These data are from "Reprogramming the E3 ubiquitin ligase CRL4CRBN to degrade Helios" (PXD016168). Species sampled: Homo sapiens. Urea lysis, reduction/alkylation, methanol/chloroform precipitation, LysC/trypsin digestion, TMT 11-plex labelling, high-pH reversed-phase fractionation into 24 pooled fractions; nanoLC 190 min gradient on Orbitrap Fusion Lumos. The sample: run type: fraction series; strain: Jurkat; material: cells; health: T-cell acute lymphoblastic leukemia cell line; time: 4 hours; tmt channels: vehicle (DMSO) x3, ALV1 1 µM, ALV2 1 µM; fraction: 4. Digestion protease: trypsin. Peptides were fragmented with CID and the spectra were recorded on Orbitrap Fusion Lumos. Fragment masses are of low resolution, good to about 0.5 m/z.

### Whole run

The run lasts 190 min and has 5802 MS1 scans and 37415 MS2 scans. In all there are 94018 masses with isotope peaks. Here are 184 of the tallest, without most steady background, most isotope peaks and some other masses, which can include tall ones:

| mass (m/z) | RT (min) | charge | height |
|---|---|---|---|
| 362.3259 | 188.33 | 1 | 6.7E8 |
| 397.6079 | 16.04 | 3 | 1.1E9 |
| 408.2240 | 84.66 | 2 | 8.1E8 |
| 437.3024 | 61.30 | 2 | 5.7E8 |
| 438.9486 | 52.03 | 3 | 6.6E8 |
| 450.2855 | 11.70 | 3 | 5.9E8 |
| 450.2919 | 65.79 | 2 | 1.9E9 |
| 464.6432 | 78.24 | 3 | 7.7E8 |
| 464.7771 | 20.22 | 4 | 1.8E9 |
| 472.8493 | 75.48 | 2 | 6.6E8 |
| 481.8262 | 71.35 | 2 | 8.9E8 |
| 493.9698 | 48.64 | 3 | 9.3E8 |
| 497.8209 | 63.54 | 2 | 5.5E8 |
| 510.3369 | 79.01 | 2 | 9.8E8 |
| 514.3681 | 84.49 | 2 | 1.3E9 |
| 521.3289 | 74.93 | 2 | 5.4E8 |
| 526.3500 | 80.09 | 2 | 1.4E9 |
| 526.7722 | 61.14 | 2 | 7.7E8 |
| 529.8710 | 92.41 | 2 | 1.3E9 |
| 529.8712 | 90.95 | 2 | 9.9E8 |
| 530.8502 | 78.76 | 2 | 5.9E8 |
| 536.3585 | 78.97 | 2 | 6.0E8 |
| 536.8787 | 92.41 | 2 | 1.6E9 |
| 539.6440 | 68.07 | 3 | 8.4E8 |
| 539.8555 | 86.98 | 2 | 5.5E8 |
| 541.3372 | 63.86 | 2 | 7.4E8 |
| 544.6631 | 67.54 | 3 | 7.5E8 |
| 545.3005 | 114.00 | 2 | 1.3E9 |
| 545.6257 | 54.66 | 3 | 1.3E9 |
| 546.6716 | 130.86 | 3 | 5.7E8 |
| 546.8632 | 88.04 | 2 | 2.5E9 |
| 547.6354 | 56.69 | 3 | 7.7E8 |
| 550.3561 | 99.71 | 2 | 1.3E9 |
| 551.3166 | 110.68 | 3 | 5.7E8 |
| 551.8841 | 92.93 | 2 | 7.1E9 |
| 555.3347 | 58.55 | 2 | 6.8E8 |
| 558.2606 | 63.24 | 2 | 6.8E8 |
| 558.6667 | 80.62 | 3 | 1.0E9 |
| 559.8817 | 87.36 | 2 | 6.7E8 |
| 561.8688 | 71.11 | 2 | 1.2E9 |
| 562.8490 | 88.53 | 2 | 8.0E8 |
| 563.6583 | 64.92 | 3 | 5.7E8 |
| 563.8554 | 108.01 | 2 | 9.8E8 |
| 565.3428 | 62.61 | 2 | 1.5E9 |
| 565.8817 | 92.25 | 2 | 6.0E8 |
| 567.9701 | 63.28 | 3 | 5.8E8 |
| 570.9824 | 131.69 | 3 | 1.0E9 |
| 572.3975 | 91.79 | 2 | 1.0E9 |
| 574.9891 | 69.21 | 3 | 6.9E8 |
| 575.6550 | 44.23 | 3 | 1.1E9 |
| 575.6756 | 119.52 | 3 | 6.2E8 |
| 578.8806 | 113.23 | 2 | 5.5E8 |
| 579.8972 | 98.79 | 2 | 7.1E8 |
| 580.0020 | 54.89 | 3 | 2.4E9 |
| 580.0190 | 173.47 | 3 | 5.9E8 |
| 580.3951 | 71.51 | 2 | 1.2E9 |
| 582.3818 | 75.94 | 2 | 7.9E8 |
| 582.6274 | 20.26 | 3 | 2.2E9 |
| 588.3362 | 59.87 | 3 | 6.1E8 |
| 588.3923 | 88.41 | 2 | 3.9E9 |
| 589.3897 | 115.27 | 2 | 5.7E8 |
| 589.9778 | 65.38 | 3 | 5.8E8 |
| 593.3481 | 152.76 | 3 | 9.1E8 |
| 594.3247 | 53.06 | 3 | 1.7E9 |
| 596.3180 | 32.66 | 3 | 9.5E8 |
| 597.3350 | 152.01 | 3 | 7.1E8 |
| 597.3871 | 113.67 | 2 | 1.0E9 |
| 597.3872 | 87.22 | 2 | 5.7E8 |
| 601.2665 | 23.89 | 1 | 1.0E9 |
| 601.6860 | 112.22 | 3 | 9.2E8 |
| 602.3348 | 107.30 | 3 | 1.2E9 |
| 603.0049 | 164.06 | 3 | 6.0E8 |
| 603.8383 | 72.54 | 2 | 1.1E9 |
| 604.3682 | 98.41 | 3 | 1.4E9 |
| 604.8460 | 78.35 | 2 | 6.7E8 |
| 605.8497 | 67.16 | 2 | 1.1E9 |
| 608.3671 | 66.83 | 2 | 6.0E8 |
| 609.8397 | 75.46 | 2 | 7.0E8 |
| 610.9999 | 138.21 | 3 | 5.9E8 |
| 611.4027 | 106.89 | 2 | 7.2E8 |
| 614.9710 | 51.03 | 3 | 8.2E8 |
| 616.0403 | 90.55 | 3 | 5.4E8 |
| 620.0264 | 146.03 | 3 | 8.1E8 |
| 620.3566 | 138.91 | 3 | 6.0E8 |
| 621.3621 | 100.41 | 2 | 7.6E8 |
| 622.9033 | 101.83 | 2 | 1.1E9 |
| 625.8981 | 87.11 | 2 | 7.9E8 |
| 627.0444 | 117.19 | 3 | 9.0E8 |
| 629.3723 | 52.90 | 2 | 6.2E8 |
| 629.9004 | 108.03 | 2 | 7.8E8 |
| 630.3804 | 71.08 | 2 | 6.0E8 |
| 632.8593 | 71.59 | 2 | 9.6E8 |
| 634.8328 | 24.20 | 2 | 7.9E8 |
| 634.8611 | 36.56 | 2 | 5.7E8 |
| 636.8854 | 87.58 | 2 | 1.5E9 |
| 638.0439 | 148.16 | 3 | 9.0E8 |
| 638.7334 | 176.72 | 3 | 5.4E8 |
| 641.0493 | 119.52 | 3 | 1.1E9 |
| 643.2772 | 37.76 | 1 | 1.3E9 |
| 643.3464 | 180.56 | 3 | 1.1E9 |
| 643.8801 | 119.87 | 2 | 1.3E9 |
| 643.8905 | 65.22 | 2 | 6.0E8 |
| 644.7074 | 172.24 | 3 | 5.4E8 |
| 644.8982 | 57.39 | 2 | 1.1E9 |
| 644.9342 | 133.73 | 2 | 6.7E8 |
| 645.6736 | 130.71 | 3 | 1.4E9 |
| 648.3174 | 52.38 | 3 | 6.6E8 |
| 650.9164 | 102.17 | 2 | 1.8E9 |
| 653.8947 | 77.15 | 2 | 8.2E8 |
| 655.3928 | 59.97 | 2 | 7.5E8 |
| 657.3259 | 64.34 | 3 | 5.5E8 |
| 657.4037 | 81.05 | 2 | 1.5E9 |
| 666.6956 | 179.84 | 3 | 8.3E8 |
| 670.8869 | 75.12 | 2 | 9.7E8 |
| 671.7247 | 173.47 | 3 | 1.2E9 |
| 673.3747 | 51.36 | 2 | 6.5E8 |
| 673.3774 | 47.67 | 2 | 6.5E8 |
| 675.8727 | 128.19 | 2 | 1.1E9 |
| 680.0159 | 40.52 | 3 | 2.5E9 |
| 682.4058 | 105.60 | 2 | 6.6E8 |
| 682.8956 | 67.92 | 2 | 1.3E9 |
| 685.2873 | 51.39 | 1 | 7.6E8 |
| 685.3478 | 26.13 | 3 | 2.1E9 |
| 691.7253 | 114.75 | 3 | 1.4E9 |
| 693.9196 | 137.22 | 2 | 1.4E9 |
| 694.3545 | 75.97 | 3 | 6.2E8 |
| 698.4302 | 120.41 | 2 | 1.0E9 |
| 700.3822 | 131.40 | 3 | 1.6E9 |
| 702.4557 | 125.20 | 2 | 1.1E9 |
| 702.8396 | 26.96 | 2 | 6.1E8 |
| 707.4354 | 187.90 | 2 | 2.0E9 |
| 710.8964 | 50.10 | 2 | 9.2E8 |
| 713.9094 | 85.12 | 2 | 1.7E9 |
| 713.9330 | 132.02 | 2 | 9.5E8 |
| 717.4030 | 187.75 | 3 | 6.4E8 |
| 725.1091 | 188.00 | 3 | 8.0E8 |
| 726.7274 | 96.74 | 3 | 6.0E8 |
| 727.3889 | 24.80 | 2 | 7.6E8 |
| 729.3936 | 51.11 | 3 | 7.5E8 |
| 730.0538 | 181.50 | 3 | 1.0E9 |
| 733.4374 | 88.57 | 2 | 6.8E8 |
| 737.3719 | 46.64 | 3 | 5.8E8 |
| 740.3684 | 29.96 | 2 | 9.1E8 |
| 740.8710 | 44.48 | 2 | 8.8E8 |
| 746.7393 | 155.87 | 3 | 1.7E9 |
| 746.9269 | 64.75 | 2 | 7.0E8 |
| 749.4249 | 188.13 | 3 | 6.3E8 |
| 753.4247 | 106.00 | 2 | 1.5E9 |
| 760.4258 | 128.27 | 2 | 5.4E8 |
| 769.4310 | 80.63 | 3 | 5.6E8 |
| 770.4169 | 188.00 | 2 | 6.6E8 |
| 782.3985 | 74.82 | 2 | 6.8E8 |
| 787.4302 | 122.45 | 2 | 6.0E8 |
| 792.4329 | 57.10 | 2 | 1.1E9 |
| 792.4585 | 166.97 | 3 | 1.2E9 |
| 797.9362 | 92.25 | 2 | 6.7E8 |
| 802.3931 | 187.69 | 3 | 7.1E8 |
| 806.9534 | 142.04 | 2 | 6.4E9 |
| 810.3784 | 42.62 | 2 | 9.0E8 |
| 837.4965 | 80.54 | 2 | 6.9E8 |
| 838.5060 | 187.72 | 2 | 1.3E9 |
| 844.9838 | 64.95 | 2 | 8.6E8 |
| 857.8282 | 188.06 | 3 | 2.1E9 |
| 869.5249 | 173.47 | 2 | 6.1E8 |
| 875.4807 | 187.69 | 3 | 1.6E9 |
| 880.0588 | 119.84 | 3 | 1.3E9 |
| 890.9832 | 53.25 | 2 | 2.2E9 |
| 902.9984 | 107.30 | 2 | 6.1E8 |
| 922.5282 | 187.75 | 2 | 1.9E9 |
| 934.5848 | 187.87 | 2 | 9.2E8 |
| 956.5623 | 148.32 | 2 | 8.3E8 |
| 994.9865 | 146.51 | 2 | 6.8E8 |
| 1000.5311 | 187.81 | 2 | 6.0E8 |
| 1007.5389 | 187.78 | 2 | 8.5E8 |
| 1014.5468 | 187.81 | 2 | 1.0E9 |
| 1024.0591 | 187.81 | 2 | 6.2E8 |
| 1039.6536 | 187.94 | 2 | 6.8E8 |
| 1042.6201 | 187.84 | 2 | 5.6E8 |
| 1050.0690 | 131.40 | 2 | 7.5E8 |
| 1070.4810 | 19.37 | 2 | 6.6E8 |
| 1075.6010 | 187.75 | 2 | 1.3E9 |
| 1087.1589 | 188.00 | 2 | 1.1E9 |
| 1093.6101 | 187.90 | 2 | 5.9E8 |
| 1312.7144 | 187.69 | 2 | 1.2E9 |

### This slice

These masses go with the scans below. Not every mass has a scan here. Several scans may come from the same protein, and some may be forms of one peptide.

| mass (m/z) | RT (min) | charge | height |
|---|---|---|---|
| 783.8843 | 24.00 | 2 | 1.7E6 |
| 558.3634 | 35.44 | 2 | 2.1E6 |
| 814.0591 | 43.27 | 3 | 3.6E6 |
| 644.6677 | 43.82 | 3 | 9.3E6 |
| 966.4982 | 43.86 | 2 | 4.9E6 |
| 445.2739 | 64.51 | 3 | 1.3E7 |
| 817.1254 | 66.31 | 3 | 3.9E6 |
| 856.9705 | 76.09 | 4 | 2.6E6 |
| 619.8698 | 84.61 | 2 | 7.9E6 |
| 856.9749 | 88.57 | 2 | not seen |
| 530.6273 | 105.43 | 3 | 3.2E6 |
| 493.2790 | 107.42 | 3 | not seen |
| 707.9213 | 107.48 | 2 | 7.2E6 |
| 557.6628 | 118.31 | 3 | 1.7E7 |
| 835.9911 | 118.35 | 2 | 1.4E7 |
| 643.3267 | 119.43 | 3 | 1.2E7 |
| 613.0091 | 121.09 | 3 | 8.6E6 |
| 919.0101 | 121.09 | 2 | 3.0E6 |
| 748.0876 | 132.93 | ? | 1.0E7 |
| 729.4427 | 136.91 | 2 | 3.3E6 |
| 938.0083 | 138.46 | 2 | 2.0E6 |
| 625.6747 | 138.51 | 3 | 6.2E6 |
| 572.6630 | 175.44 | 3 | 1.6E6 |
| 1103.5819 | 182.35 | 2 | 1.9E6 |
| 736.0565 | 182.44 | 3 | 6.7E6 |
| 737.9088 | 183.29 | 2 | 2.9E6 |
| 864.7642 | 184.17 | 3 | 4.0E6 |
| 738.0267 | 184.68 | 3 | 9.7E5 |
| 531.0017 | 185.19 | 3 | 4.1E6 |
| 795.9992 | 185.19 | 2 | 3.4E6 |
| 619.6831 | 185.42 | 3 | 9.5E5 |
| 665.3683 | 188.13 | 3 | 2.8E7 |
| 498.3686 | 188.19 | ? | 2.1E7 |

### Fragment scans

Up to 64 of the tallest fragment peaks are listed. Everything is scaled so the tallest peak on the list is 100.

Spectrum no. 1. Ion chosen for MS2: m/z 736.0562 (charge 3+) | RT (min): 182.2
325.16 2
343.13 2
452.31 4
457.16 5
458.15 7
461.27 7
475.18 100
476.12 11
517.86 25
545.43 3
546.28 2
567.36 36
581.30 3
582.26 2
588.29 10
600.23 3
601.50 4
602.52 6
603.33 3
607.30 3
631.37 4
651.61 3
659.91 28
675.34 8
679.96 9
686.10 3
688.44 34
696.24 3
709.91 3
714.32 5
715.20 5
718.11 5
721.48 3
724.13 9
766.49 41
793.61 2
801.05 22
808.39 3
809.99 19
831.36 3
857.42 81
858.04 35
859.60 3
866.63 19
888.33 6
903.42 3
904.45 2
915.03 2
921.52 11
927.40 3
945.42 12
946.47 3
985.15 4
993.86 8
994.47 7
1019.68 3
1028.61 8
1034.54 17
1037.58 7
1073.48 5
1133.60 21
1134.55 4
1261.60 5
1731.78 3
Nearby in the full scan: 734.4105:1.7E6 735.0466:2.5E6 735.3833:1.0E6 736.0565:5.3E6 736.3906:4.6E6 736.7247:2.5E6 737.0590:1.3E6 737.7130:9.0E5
Peak labels:
ion	m/z
y_5-18	457.16
y_5-17	458.15
y_5	475.18
y_5 isotope	476.12
b_7^2	517.86
b_8^2	567.36
y_6	588.29
b_3	607.30
b_10^2	659.91
y_7	675.34
b_11^2	688.44
y_8-18	714.32
y_8-17	715.20
b_4	721.48
b_13^2	766.49
b_14-18^2	801.05
b_5	808.39
b_14^2	809.99
y_9	831.36
b_15-18^2	857.42
b_15^2	866.63
y_10	888.33
b_6-18	903.42
b_16^2	915.03
b_6	921.52
y_11-18	927.40
y_11	945.42
y_11 isotope	946.47
b_18-18^2	985.15
b_19-18^2	1028.61
b_7	1034.54
b_19^2	1037.58
y_12	1073.48
b_8	1133.60
b_8 isotope	1134.55
b_9	1261.60
b_15	1731.78
Potential peptides: {"(tmt)-DYVNSLLVQGGVGSLPGTSN": "99%"}

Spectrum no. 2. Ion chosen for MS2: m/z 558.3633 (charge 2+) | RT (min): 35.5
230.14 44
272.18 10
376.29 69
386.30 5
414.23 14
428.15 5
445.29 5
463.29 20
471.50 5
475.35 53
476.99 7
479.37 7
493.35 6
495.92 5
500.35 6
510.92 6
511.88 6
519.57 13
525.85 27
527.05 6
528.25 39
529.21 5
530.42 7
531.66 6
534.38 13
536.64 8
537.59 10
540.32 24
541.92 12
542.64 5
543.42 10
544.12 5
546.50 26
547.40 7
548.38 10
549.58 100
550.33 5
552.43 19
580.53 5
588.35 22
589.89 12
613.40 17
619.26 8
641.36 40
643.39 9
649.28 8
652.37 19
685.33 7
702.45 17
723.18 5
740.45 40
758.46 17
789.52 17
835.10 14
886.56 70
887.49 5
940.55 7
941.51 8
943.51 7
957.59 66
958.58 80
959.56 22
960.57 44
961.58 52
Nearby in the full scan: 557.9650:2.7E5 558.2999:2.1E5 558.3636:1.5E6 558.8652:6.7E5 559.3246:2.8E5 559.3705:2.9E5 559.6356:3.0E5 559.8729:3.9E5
Peak labels:
ion	m/z
y_1	376.29
a_2	386.30
b_2	414.23
b_3-18	493.35
y_3	534.38
parent-18^2	549.58
y_4-17	588.35
y_5-17	685.33
y_5	702.45
b_6	740.45
Potential peptides: {"(tmt)-LAPAGTK(tmt)": "90%"}

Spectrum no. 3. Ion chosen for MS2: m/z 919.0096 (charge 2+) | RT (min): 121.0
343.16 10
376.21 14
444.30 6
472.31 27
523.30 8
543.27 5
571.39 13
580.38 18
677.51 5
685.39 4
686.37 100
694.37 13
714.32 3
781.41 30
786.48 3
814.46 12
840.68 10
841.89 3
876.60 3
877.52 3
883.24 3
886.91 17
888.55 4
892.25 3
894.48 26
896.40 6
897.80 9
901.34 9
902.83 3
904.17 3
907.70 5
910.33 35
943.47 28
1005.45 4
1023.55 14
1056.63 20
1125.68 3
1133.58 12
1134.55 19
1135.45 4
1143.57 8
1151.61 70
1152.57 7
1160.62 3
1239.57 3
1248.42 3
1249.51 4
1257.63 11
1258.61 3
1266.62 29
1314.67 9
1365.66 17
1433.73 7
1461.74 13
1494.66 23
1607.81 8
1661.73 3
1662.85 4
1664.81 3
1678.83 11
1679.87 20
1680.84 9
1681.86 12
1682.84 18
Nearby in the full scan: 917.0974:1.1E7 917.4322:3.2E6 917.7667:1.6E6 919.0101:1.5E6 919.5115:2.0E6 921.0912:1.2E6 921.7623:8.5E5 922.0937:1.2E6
Peak labels:
ion	m/z
b_1	343.16
y_1	376.21
a_2	444.30
b_2	472.31
y_2	523.30
a_3	543.27
b_3	571.39
y_3	580.38
y_4-17	677.51
b_4	686.37
y_4	694.37
y_5	781.41
a_5	786.48
b_5	814.46
y_6-18	876.60
y_6	894.48
parent-18^2	910.33
b_6	943.47
y_7-18	1005.45
y_7	1023.55
b_7	1056.63
b_8-18	1125.68
y_8-18	1133.58
y_8-17	1134.55
y_8-17 isotope	1135.45
b_8	1143.57
y_8	1151.61
y_8 isotope	1152.57
b_9-18	1239.57
b_9	1257.63
b_9 isotope	1258.61
y_9	1266.62
b_10	1314.67
y_10	1365.66
a_11	1433.73
b_11	1461.74
y_11	1494.66
Potential peptides: {"(tmt)-LEVDQELSNGFK(tmt)": "99%"}

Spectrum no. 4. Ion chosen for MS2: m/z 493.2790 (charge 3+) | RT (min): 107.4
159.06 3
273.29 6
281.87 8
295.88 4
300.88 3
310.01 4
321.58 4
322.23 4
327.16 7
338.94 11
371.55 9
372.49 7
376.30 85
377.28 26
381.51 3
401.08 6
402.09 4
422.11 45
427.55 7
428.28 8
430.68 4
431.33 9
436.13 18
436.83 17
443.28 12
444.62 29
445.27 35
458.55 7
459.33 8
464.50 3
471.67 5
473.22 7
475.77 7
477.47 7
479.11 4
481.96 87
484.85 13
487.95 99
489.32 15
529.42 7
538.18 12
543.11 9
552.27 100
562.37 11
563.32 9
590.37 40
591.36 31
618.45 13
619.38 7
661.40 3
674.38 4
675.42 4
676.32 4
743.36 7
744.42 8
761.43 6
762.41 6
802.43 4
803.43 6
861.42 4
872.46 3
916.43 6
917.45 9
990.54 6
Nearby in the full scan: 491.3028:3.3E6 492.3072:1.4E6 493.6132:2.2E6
Peak labels:
ion	m/z
imm W	159.06
y_2^2	281.87
y_3^2	338.94
y_1	376.30
y_1 isotope	377.28
b_2	443.28
y_5^2	444.62
b_7-18^2	543.11
b_7^2	552.27
y_2	562.37
b_3	590.37
y_3	676.32
b_5	802.43
b_6	916.43
Potential peptides: {"(tmt)-NVFPDNWK(tmt)": "95%"}

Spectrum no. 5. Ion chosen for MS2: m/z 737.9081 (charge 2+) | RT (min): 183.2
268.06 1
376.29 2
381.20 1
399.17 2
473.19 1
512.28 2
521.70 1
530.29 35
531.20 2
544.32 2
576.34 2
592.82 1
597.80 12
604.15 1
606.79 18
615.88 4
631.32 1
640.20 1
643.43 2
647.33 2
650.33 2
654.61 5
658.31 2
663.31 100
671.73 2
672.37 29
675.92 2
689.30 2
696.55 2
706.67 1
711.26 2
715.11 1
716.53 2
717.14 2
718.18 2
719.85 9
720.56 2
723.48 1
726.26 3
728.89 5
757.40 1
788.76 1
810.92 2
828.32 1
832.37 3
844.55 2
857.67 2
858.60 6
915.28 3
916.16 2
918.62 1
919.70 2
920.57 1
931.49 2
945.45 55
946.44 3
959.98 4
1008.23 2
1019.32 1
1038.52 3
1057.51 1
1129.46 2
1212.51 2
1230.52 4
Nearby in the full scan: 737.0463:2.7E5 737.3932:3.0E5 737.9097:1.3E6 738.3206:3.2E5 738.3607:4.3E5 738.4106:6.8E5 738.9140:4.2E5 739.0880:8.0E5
Peak labels:
ion	m/z
y_5	530.29
y_5 isotope	531.20
y_6	643.43
parent-18^2	728.89
b_5	832.37
b_6	945.45
b_6 isotope	946.44
b_8	1129.46
b_9-18	1212.51
b_9	1230.52
Potential peptides: {"(tmt)-WQSSNLPSTLL": "99%"}

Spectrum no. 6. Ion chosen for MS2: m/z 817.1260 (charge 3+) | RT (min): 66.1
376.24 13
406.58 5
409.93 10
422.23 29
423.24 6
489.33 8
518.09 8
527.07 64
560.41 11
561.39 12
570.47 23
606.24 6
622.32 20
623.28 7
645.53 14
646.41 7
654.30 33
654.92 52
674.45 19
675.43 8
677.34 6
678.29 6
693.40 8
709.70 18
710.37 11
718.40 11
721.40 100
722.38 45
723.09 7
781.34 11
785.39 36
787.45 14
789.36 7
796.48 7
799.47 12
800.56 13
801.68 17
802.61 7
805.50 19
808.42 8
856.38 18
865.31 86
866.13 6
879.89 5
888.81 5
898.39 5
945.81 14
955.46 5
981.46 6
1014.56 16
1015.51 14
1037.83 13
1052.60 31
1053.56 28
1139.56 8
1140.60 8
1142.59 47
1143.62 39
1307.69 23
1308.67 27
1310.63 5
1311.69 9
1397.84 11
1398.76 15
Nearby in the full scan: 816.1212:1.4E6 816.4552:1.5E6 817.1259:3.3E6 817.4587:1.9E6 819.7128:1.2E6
Peak labels:
ion	m/z
y_1	376.24
b_5^2	409.93
y_2	489.33
y_8^2	527.07
y_3	560.41
y_9-18^2	561.39
y_9^2	570.47
b_3	622.32
b_3 isotope	623.28
y_11-18^2	645.53
y_11^2	654.30
y_4	674.45
y_4 isotope	675.43
a_4	693.40
y_12^2	718.40
b_4	721.40
b_4 isotope	722.38
y_15^2	865.31
b_16^2	945.81
y_7	955.46
b_17^2	981.46
b_7	1014.56
b_18^2	1037.83
y_8	1052.60
y_9	1139.56
b_8	1142.59
b_8 isotope	1143.62
y_11	1307.69
b_10	1310.63
b_11	1397.84
Potential peptides: {"(tmt)-TYQVPPVQPASPGSHNALK(tmt)": "99%"}

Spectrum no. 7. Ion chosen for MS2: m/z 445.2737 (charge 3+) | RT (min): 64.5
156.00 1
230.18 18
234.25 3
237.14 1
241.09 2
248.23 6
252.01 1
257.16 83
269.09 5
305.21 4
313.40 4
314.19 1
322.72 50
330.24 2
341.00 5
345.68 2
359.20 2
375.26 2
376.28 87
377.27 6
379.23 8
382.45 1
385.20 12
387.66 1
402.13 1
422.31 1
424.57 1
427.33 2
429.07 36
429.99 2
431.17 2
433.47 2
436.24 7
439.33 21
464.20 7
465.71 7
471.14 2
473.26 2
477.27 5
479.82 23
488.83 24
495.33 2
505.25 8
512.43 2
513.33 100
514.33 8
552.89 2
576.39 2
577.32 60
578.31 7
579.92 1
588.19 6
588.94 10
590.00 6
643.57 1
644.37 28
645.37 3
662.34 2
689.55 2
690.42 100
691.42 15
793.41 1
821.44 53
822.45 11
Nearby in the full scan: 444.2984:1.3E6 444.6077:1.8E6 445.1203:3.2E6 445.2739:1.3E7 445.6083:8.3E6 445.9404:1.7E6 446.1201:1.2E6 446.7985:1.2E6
Peak labels:
ion	m/z
y_2^2	257.16
y_3^2	322.72
b_4^2	345.68
y_1-17	359.20
y_1	376.28
y_1 isotope	377.27
y_4^2	379.23
parent-18^3	439.33
b_2	464.20
b_6^2	479.82
y_2-18	495.33
y_2	513.33
y_2 isotope	514.33
b_3	577.32
b_3 isotope	578.31
y_3	644.37
y_3 isotope	645.37
b_4	690.42
b_4 isotope	691.42
b_5	821.44
b_5 isotope	822.45
Potential peptides: {"(tmt)-YALIMHK(tmt)": "99%"}

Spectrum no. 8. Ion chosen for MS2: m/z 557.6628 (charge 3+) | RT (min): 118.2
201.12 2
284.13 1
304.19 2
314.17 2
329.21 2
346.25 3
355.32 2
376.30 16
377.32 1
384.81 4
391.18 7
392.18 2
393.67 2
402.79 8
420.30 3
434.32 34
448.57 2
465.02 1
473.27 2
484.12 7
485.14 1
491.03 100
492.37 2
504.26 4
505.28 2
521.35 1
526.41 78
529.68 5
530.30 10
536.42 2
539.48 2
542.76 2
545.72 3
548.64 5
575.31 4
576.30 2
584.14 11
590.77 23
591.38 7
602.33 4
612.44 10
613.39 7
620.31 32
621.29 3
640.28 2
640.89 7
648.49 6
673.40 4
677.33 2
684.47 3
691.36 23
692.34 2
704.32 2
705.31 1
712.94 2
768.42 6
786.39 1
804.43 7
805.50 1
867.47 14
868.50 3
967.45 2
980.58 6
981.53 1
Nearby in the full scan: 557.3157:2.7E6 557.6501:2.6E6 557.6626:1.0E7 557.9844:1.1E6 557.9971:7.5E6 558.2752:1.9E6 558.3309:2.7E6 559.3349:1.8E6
Peak labels:
ion	m/z
b_1	329.21
y_4^2	346.25
y_1	376.30
y_1 isotope	377.32
b_5^2	384.81
y_5^2	402.79
b_6^2	434.32
b_7^2	491.03
b_8^2	526.41
b_9^2	590.77
y_3-18	602.33
y_3	620.31
y_3 isotope	621.29
b_10^2	648.49
y_4-18	673.40
y_4	691.36
y_4 isotope	692.34
b_5	768.42
y_5	804.43
y_5 isotope	805.50
b_6	867.47
b_6 isotope	868.50
b_7	980.58
b_7 isotope	981.53
Potential peptides: {"(tmt)-VPINDVLAEDK(tmt)": "99%"}

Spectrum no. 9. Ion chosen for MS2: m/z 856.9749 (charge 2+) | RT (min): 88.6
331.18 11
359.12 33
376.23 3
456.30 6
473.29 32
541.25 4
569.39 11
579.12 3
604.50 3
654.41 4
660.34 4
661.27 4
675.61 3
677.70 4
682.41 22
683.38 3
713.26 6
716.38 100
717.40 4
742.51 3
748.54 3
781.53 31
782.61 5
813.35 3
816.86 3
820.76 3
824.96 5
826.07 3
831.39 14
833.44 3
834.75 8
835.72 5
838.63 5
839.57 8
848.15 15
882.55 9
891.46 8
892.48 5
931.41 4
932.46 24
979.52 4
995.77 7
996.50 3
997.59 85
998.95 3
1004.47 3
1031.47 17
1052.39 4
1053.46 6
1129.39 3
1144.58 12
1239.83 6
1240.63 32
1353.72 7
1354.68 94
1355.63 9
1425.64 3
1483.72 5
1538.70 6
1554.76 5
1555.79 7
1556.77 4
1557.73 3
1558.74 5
Peak labels:
ion	m/z
a_1	331.18
b_1 or y_3	359.12
b_2	456.30
y_4	473.29
a_3	541.25
b_3	569.39
a_4	654.41
b_4	682.41
b_4 isotope	683.38
y_7	716.38
y_7 isotope	717.40
b_5	781.53
b_5 isotope	782.61
y_8-18	813.35
y_8	831.39
parent-18^2	848.15
b_6	882.55
y_9	932.46
b_7-18	979.52
b_7	997.59
y_10	1031.47
y_11	1144.58
b_10	1240.63
y_13	1354.68
y_13 isotope	1355.63
b_12	1425.64
b_13	1538.70
Potential peptides: {"(tmt)-EPLLVTN(deam)GADNALR": "75%"}

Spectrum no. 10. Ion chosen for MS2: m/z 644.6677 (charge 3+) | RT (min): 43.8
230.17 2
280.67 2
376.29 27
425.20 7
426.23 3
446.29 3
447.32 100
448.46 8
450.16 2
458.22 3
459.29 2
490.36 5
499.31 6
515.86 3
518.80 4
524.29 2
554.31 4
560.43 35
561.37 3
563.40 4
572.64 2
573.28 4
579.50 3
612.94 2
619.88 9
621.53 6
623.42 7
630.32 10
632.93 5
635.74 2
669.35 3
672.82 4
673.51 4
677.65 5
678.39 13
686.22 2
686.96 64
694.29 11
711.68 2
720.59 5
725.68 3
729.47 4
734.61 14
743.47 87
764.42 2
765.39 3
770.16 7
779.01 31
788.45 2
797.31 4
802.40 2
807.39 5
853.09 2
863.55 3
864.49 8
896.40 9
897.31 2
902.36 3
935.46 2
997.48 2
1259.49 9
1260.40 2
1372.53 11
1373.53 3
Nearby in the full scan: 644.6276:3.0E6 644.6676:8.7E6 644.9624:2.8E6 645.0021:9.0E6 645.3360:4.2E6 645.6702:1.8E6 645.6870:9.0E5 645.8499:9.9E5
Peak labels:
ion	m/z
y_3^2	280.67
y_1	376.29
y_2	447.32
y_2 isotope	448.46
b_4	458.22
y_7^2	515.86
y_3	560.43
y_3 isotope	561.37
b_5	573.28
y_9^2	623.42
b_11^2	630.32
b_6-18	669.35
y_4	673.51
b_12^2	686.96
b_13-18^2	734.61
b_13^2	743.47
b_14^2	779.01
y_5	788.45
y_12^2	802.40
y_13^2	853.09
b_8	902.36
b_11	1259.49
b_11 isotope	1260.40
b_12	1372.53
b_12 isotope	1373.53
Potential peptides: {"NLTEDNSQNQDLIAK(tmt)": "99%"}

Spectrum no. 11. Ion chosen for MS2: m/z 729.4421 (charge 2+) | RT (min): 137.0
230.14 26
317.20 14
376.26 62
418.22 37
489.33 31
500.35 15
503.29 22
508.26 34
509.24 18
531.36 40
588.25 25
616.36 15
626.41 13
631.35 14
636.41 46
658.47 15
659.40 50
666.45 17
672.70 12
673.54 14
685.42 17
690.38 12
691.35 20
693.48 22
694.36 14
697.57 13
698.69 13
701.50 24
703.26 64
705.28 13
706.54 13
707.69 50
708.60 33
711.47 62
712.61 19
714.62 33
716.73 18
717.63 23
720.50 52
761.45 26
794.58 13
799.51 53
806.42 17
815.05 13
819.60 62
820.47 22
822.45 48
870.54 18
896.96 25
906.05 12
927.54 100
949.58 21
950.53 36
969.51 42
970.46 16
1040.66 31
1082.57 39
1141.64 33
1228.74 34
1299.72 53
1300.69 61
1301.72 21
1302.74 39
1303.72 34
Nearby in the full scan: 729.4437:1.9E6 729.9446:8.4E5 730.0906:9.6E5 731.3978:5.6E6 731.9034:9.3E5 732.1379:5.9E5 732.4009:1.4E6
Peak labels:
ion	m/z
b_1	317.20
y_1	376.26
b_2	418.22
y_2	489.33
a_3	503.29
b_3	531.36
b_4	588.25
a_5	631.35
y_3	636.41
b_5	659.40
parent-18^2	720.50
y_4	799.51
b_6	822.45
y_5	870.54
y_6	927.54
b_7	969.51
b_7 isotope	970.46
y_7	1040.66
b_8	1082.57
y_8	1141.64
Potential peptides: {"(tmt)-STIGAYFLK(tmt)": "99%"}

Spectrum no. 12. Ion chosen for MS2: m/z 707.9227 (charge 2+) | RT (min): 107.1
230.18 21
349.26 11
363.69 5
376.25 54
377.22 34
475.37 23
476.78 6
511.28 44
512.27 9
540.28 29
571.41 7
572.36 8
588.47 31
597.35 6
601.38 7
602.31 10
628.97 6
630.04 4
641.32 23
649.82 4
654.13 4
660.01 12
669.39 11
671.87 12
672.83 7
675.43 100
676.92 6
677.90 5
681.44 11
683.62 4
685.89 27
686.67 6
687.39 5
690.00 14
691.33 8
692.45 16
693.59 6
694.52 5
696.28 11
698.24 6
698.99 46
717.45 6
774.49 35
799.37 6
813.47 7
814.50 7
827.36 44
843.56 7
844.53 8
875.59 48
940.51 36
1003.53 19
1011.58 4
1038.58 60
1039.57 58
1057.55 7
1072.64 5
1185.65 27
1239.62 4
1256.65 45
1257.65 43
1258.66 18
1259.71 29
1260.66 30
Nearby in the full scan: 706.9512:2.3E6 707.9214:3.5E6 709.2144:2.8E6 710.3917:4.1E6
Peak labels:
ion	m/z
a_1	349.26
y_1	376.25
y_2	475.37
b_2	540.28
y_3-17	571.41
y_3	588.47
b_3	641.32
b_4	698.24
parent-18^2	698.99
y_4	717.45
y_5	774.49
a_5	799.37
b_5	827.36
y_6	875.59
b_6	940.51
a_7	1011.58
y_7	1038.58
Potential peptides: {"(tmt)-FYTGELVK(tmt)": "99%"}

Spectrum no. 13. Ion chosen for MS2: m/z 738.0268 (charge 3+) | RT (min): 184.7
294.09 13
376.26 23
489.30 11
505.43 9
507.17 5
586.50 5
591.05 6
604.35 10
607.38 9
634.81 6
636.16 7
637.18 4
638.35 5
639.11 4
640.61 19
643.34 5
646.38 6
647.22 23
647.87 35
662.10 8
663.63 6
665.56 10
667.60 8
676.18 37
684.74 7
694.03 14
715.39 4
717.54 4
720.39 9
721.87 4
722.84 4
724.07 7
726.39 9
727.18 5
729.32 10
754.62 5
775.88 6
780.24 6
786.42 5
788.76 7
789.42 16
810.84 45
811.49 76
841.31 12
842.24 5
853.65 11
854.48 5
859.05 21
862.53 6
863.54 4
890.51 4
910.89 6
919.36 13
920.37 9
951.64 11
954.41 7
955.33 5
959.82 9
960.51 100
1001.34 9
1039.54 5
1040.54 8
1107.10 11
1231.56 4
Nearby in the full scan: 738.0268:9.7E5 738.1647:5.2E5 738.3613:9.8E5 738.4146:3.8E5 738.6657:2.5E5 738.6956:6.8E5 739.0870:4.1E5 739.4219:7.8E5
Peak labels: none made
Potential peptides: no confident match

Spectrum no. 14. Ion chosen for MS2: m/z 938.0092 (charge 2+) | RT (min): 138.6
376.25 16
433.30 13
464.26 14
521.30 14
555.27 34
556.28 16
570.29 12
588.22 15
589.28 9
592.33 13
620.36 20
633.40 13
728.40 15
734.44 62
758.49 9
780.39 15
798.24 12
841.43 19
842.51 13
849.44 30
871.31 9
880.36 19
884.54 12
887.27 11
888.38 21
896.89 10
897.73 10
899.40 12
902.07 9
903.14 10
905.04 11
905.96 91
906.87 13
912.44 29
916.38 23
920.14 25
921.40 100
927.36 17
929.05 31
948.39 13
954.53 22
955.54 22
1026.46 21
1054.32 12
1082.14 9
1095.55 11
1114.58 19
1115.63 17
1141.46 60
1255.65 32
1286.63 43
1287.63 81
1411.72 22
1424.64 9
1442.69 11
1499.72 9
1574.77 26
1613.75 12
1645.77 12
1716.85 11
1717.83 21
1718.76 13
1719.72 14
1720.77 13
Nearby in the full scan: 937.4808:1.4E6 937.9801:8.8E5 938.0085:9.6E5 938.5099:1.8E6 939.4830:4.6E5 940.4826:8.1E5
Peak labels:
ion	m/z
y_1	376.25
y_2	433.30
b_2	464.26
b_3	521.30
a_4	592.33
b_4	620.36
y_4	633.40
y_5	734.44
b_5	780.39
y_6	849.44
a_6	899.40
b_6	927.36
parent-18^2	929.05
y_7	948.39
b_7	1026.46
y_8	1095.55
b_8	1141.46
y_9	1255.65
y_11	1411.72
b_11-18	1424.64
b_11	1442.69
b_12	1499.72
y_12	1574.77
Potential peptides: {"(tmt)-AYGVC(cam)FVDTSLGK(tmt)": "99%"}

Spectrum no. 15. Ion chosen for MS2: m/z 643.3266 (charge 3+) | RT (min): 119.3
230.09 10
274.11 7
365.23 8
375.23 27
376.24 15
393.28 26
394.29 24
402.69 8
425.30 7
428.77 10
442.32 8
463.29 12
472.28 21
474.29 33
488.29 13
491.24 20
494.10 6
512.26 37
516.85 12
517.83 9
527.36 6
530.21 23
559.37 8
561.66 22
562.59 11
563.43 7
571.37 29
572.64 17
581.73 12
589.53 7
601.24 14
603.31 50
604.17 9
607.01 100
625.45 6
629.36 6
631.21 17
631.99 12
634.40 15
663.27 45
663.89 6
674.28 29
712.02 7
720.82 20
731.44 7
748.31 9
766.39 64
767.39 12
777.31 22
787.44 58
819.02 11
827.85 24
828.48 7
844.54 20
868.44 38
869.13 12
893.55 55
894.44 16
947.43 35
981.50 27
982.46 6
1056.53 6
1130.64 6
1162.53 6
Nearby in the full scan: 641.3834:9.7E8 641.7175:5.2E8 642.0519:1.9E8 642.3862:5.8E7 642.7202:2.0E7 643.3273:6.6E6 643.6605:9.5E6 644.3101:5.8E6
Peak labels:
ion	m/z
y_2	274.11
y_3	375.23
b_6^2	474.29
y_4	488.29
y_8^2	491.24
b_3	559.37
y_9^2	571.37
b_8^2	581.73
y_5	603.31
y_5 isotope	604.17
b_9^2	663.27
b_4	674.28
b_10-18^2	712.02
b_10^2	720.82
y_6-18	748.31
y_6	766.39
y_6 isotope	767.39
b_11^2	777.31
b_5	787.44
b_12-18^2	819.02
b_12^2	827.85
b_13-18^2	868.44
b_6	947.43
y_8	981.50
y_8 isotope	982.46
b_8	1162.53
Potential peptides: {"(tmt)-SLEDLC(cam)SQYDLTVR": "99%"}

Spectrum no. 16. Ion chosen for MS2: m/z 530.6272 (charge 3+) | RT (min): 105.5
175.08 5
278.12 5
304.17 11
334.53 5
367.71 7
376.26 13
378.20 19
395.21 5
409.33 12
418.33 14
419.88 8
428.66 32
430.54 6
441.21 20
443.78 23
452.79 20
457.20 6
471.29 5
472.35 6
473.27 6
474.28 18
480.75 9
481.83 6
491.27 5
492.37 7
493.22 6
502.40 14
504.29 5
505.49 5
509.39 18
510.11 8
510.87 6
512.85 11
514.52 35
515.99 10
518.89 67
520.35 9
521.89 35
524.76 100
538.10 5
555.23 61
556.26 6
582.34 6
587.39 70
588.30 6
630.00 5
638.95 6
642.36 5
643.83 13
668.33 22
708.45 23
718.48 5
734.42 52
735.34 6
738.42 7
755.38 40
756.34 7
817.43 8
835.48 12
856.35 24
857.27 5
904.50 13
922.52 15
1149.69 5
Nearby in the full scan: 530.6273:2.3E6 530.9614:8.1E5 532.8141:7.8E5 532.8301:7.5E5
Peak labels:
ion	m/z
y_1	175.08
y_4^2	278.12
y_2	304.17
y_6^2	378.20
b_5-18^2	409.33
b_5^2	418.33
y_7-18^2	419.88
y_7^2	428.66
y_3	441.21
b_6-18^2	452.79
b_2	474.28
y_8^2	502.40
b_7-18^2	509.39
parent-18^3	524.76
y_4	555.23
y_4 isotope	556.26
b_3	587.39
b_3 isotope	588.30
b_9^2	643.83
y_5	668.33
b_10^2	708.45
b_4	734.42
b_4 isotope	735.34
y_6	755.38
y_6 isotope	756.34
b_5-18	817.43
b_5	835.48
y_7	856.35
y_7 isotope	857.27
b_6-18	904.50
b_6	922.52
b_8	1149.69
Potential peptides: {"(tmt)-MILFTSLNHER": "99%"}

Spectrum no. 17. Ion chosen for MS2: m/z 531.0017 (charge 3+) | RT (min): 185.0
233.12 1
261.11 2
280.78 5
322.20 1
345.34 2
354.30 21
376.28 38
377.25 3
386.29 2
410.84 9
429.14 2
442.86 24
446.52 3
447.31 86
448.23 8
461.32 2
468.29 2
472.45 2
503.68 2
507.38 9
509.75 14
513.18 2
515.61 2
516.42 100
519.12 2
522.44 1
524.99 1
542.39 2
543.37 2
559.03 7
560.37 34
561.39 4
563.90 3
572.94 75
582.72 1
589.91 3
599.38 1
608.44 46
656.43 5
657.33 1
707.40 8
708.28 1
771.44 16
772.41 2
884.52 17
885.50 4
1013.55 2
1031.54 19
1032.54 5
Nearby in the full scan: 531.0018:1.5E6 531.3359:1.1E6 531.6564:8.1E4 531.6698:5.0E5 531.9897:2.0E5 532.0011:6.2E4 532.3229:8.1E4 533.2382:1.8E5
Peak labels:
ion	m/z
y_3^2	280.78
y_4^2	354.30
y_1	376.28
y_5^2	410.84
b_6^2	442.86
y_2	447.31
y_2 isotope	448.23
b_7-18^2	507.38
b_7^2	516.42
y_3	560.37
y_3 isotope	561.39
b_8-18^2	563.90
b_8^2	572.94
b_9^2	608.44
b_4	656.43
b_4 isotope	657.33
y_4	707.40
y_4 isotope	708.28
b_5	771.44
b_5 isotope	772.41
b_6	884.52
b_6 isotope	885.50
b_7-18	1013.55
b_7	1031.54
b_7 isotope	1032.54
Potential peptides: {"(tmt)-VTLLDLM(ox)IAK(tmt)": "99%"}

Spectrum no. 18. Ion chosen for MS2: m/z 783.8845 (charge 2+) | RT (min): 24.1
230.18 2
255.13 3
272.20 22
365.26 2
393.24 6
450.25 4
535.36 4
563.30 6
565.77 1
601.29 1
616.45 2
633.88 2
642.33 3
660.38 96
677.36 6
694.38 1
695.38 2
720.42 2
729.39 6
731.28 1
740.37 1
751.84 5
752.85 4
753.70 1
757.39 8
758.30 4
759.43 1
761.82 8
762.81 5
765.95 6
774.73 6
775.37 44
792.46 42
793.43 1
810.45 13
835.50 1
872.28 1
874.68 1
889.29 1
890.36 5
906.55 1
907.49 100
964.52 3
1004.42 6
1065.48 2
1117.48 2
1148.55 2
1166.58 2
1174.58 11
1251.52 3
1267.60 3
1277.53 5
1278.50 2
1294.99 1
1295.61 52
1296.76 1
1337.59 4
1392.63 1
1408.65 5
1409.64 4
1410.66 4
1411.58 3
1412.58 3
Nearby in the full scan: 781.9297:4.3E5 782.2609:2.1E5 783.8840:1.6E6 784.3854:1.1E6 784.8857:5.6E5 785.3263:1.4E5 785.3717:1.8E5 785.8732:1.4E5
Peak labels:
ion	m/z
y_2-17	255.13
y_2	272.20
a_1	365.26
b_1	393.24
b_2	450.25
a_3	535.36
b_3	563.30
y_6-18	642.33
y_6	660.38
b_4	677.36
y_7-18	757.39
y_7	775.37
b_5	792.46
b_5 isotope	793.43
b_6	907.49
b_7	964.52
y_9	1004.42
b_8	1065.48
b_9-18	1148.55
b_9	1166.58
y_11	1174.58
a_10	1267.60
b_10-18	1277.53
b_10	1295.61
b_10 isotope	1296.76
b_11	1392.63
Potential peptides: {"(tmt)-YGINDN(deam)GTTEPR": "99%"}

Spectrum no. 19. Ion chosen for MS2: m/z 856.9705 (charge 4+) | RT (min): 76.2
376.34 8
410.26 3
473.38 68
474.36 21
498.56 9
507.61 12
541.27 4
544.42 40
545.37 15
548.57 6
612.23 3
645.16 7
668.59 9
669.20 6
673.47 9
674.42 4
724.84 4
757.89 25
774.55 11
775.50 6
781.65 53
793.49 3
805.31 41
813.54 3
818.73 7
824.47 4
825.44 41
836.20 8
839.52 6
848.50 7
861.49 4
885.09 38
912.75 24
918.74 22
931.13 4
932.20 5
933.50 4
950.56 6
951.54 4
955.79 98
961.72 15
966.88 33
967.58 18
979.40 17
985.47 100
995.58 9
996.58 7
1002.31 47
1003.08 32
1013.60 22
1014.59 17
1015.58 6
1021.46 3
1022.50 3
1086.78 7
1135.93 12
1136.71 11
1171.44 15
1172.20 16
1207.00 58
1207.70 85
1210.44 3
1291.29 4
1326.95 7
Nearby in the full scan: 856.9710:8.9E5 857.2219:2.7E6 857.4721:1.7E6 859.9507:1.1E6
Peak labels:
ion	m/z
y_1	376.34
y_2	473.38
y_2 isotope	474.36
y_8^2	507.61
y_3	544.42
y_3 isotope	545.37
b_9^2	548.57
y_4	673.47
y_4 isotope	674.42
y_5	774.55
y_5 isotope	775.50
b_17^2	931.13
b_18^2	966.88
y_8-18	995.58
b_19^2	1002.31
y_8	1013.60
y_8 isotope	1014.59
b_22^2	1135.93
b_23^2	1171.44
b_24^2	1207.00
Potential peptides: {"(tmt)-ALQRPSAAAPQAEN(deam)GPAAAPAVAAPAATEAPK(tmt)": "80%"}

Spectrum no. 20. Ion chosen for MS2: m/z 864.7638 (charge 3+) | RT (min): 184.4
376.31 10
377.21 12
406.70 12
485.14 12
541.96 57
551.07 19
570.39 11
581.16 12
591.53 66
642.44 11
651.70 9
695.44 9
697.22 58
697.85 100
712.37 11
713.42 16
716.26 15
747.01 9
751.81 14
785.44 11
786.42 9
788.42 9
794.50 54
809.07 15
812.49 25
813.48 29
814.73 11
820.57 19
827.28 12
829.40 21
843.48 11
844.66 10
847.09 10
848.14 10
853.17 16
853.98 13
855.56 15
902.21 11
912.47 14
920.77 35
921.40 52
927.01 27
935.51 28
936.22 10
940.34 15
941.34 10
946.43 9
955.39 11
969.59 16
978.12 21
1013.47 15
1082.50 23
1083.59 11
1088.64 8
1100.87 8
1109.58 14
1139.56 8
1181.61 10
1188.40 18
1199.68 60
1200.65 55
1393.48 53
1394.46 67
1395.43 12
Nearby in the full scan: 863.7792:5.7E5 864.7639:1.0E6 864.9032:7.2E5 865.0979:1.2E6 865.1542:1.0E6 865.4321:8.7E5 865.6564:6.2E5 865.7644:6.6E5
Peak labels:
ion	m/z
b_4	642.44
b_5-18	695.44
y_12^2	697.22
b_5	713.42
y_13^2	747.01
b_6-18	794.50
b_6	812.49
y_8	940.34
y_8 isotope	941.34
b_16-18^2	978.12
y_20^2 or b_9-18	1082.50
b_10	1199.68
b_10 isotope	1200.65
y_12	1393.48
Potential peptides: {"(tmt)-LSLVAVSNSVPQDIC(cam)C(cam)MAADGR": "90%"}

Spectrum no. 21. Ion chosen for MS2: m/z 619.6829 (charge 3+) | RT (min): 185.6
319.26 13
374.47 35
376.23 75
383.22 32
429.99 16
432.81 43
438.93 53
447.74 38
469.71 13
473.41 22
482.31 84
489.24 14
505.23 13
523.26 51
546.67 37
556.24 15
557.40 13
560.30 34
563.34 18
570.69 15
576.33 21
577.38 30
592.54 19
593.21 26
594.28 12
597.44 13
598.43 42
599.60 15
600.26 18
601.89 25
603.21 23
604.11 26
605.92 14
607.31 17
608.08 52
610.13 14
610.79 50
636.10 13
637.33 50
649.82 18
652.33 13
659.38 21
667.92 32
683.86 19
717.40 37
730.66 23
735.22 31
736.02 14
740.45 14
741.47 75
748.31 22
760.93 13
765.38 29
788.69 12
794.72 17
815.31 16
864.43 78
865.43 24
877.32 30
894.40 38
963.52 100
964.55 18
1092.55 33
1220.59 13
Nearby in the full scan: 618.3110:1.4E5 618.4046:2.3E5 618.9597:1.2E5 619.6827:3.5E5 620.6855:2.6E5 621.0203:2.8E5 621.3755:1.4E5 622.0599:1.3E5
Peak labels:
ion	m/z
y_3^2	319.26
y_1	376.23
y_4^2	383.22
b_5^2	432.81
y_5^2	447.74
b_6-18^2	473.41
b_6^2	482.31
y_2-18	505.23
y_2	523.26
b_7^2	546.67
y_7^2	570.69
b_8-18^2	601.89
b_3	603.21
b_8^2	610.79
y_3	637.33
b_9^2	667.92
b_4	717.40
b_10^2	741.47
y_4-17	748.31
y_4	765.38
b_5	864.43
b_5 isotope	865.43
y_5	894.40
b_6	963.52
b_6 isotope	964.55
b_7	1092.55
b_8	1220.59
Potential peptides: {"(tmt)-LLFNFVEQNM(ox)K(tmt)": "99%"}

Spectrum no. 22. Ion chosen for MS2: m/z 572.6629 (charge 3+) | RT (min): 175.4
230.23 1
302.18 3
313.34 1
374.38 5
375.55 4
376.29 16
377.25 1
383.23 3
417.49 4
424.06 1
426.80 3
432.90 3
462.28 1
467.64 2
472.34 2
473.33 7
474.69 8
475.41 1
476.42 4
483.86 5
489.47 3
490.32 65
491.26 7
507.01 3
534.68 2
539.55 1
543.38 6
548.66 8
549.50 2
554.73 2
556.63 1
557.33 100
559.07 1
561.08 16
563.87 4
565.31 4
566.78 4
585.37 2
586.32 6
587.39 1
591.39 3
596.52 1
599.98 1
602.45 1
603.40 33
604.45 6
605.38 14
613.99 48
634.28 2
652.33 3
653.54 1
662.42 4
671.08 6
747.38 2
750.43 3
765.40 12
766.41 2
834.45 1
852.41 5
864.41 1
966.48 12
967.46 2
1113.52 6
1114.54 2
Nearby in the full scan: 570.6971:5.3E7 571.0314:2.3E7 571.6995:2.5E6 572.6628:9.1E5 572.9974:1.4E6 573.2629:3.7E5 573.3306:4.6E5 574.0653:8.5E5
Peak labels:
ion	m/z
y_3^2	302.18
y_1	376.29
y_1 isotope	377.25
b_5^2	383.23
b_6^2	426.80
y_5^2	432.90
y_2-18	472.34
y_2-17	473.33
b_7-18^2	474.69
y_6^2	476.42
b_7^2	483.86
y_2	490.32
y_2 isotope	491.26
b_8^2	557.33
b_3	565.31
y_3-17	586.32
y_3-17 isotope	587.39
y_3	603.40
y_3 isotope	604.45
b_9^2	613.99
b_4-18	634.28
b_4	652.33
b_5-18	747.38
y_4	750.43
b_5	765.40
b_5 isotope	766.41
b_6	852.41
b_7	966.48
b_7 isotope	967.46
b_8	1113.52
b_8 isotope	1114.54
Potential peptides: {"(tmt)-STFSISNFLNK(tmt)": "99%"}

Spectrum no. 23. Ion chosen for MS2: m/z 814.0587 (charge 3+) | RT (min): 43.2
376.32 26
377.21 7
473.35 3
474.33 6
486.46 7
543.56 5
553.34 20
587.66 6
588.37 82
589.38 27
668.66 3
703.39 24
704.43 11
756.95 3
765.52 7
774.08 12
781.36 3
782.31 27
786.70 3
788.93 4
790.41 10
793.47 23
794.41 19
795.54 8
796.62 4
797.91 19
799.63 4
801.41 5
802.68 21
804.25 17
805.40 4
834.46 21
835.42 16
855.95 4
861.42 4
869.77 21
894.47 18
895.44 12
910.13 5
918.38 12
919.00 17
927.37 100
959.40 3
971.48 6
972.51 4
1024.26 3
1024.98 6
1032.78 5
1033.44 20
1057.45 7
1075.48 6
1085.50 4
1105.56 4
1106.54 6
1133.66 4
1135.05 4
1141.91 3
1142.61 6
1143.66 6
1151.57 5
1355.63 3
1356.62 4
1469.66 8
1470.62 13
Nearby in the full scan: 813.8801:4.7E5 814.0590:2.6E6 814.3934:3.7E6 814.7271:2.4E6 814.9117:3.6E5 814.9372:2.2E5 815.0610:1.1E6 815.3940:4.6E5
Peak labels:
ion	m/z
y_1	376.32
y_2-18	473.35
y_2-17	474.33
y_6^2	486.46
b_8^2	553.34
y_3	588.37
y_3 isotope	589.38
y_4	703.39
y_4 isotope	704.43
y_11^2	774.08
b_5	793.47
b_12^2	804.25
y_5	834.46
b_13^2	869.77
b_6	894.47
b_6 isotope	895.44
b_14-17^2 or b_14-18^2	918.38
b_14^2	927.37
y_6	971.48
y_6 isotope	972.51
b_16^2	1033.44
y_7	1085.50
b_8	1105.56
b_10	1355.63
b_11	1469.66
Potential peptides: {"(tmt)-FTNSNTPNSYNHMDPDK(tmt)": "99%"}

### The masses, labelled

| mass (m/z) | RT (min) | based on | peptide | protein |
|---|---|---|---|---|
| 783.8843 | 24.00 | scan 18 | (tmt)-YGINDN(deam)GTTEPR | POLR3A |
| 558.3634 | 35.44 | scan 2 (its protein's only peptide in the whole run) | (tmt)-LAPAGTK(tmt) | CACNA1B (rests on one peptide) |
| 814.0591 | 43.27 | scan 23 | (tmt)-FTNSNTPNSYNHMDPDK(tmt) | TOR1AIP1 |
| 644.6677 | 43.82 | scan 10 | NLTEDNSQNQDLIAK(tmt) | ATXN10 |
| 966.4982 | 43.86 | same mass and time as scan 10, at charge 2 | NLTEDNSQNQDLIAK(tmt) | ATXN10 |
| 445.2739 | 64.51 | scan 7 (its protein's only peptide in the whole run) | (tmt)-YALIMHK(tmt) | ZBTB11 (rests on one peptide) |
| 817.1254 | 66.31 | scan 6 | (tmt)-TYQVPPVQPASPGSHNALK(tmt) | WDR7 |
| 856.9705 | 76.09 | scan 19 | (tmt)-ALQRPSAAAPQAEN(deam)GPAAAPAVAAPAATEAPK(tmt) (uncertain) | SART3, if the peptide is right |
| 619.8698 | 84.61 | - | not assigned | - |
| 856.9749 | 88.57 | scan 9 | (tmt)-EPLLVTN(deam)GADNALR (uncertain) | WDR36, if the peptide is right |
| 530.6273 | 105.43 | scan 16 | (tmt)-MILFTSLNHER | ATXN10 |
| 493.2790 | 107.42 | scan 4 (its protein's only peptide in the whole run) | (tmt)-NVFPDNWK(tmt) | STK3 (rests on one peptide) |
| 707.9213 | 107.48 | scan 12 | (tmt)-FYTGELVK(tmt) | ATP13A3 |
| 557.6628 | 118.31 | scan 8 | (tmt)-VPINDVLAEDK(tmt) | MRPS22 |
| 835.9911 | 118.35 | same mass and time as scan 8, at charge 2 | (tmt)-VPINDVLAEDK(tmt) | MRPS22 |
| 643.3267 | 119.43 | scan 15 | (tmt)-SLEDLC(cam)SQYDLTVR | POLR3A |
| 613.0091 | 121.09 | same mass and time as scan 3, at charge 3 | (tmt)-LEVDQELSNGFK(tmt) | TOR1AIP1 |
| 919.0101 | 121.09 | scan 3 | (tmt)-LEVDQELSNGFK(tmt) | TOR1AIP1 |
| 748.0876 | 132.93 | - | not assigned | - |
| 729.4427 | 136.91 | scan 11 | (tmt)-STIGAYFLK(tmt) | WDR36 |
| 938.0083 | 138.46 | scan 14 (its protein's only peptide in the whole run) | (tmt)-AYGVC(cam)FVDTSLGK(tmt) | MSH6 (rests on one peptide) |
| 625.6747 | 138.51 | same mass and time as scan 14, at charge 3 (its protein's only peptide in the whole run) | (tmt)-AYGVC(cam)FVDTSLGK(tmt) | MSH6 (rests on one peptide) |
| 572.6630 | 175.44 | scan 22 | (tmt)-STFSISNFLNK(tmt) | ZBTB5 |
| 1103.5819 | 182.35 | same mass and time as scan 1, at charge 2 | (tmt)-DYVNSLLVQGGVGSLPGTSN | TMPO |
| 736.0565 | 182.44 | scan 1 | (tmt)-DYVNSLLVQGGVGSLPGTSN | TMPO |
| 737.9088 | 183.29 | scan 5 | (tmt)-WQSSNLPSTLL | ZBTB5 |
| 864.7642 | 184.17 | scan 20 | (tmt)-LSLVAVSNSVPQDIC(cam)C(cam)MAADGR | WDR36 |
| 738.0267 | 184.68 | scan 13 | not assigned | - |
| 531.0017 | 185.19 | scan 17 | (tmt)-VTLLDLM(ox)IAK(tmt) | ATXN10 |
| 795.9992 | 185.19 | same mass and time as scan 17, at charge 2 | (tmt)-VTLLDLM(ox)IAK(tmt) | ATXN10 |
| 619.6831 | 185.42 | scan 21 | (tmt)-LLFNFVEQNM(ox)K(tmt) | PARP14 |
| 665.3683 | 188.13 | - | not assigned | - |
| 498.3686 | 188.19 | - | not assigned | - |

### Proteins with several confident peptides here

- Scans 3 and 23: 2 peptides of Torsin-1A-interacting protein 1 (TOR1AIP1, Q5JTV8). These scans cover residues 459-470 and 540-556 of its 583 residues.
- Scans 5 and 22: 2 peptides of Zinc finger and BTB domain-containing protein 5 (ZBTB5, O15062). These scans cover residues 405-415 and 667-677 of its 677 residues.
- Scans 10, 16 and 17: 3 peptides of Ataxin-10 (ATXN10, Q9UBB4). These scans cover residues 179-189, 244-253 and 424-438 of its 475 residues.
- Scans 11 and 20: 2 peptides of WD repeat-containing protein 36 (WDR36, Q8NI36). These scans cover residues 58-79 and 422-430 of its 895 residues. Scan 9 may belong here too.
- Scans 15 and 18: 2 peptides of DNA-directed RNA polymerase III subunit RPC1 (POLR3A, O14802). These scans cover residues 878-891 and 987-998 of its 1390 residues.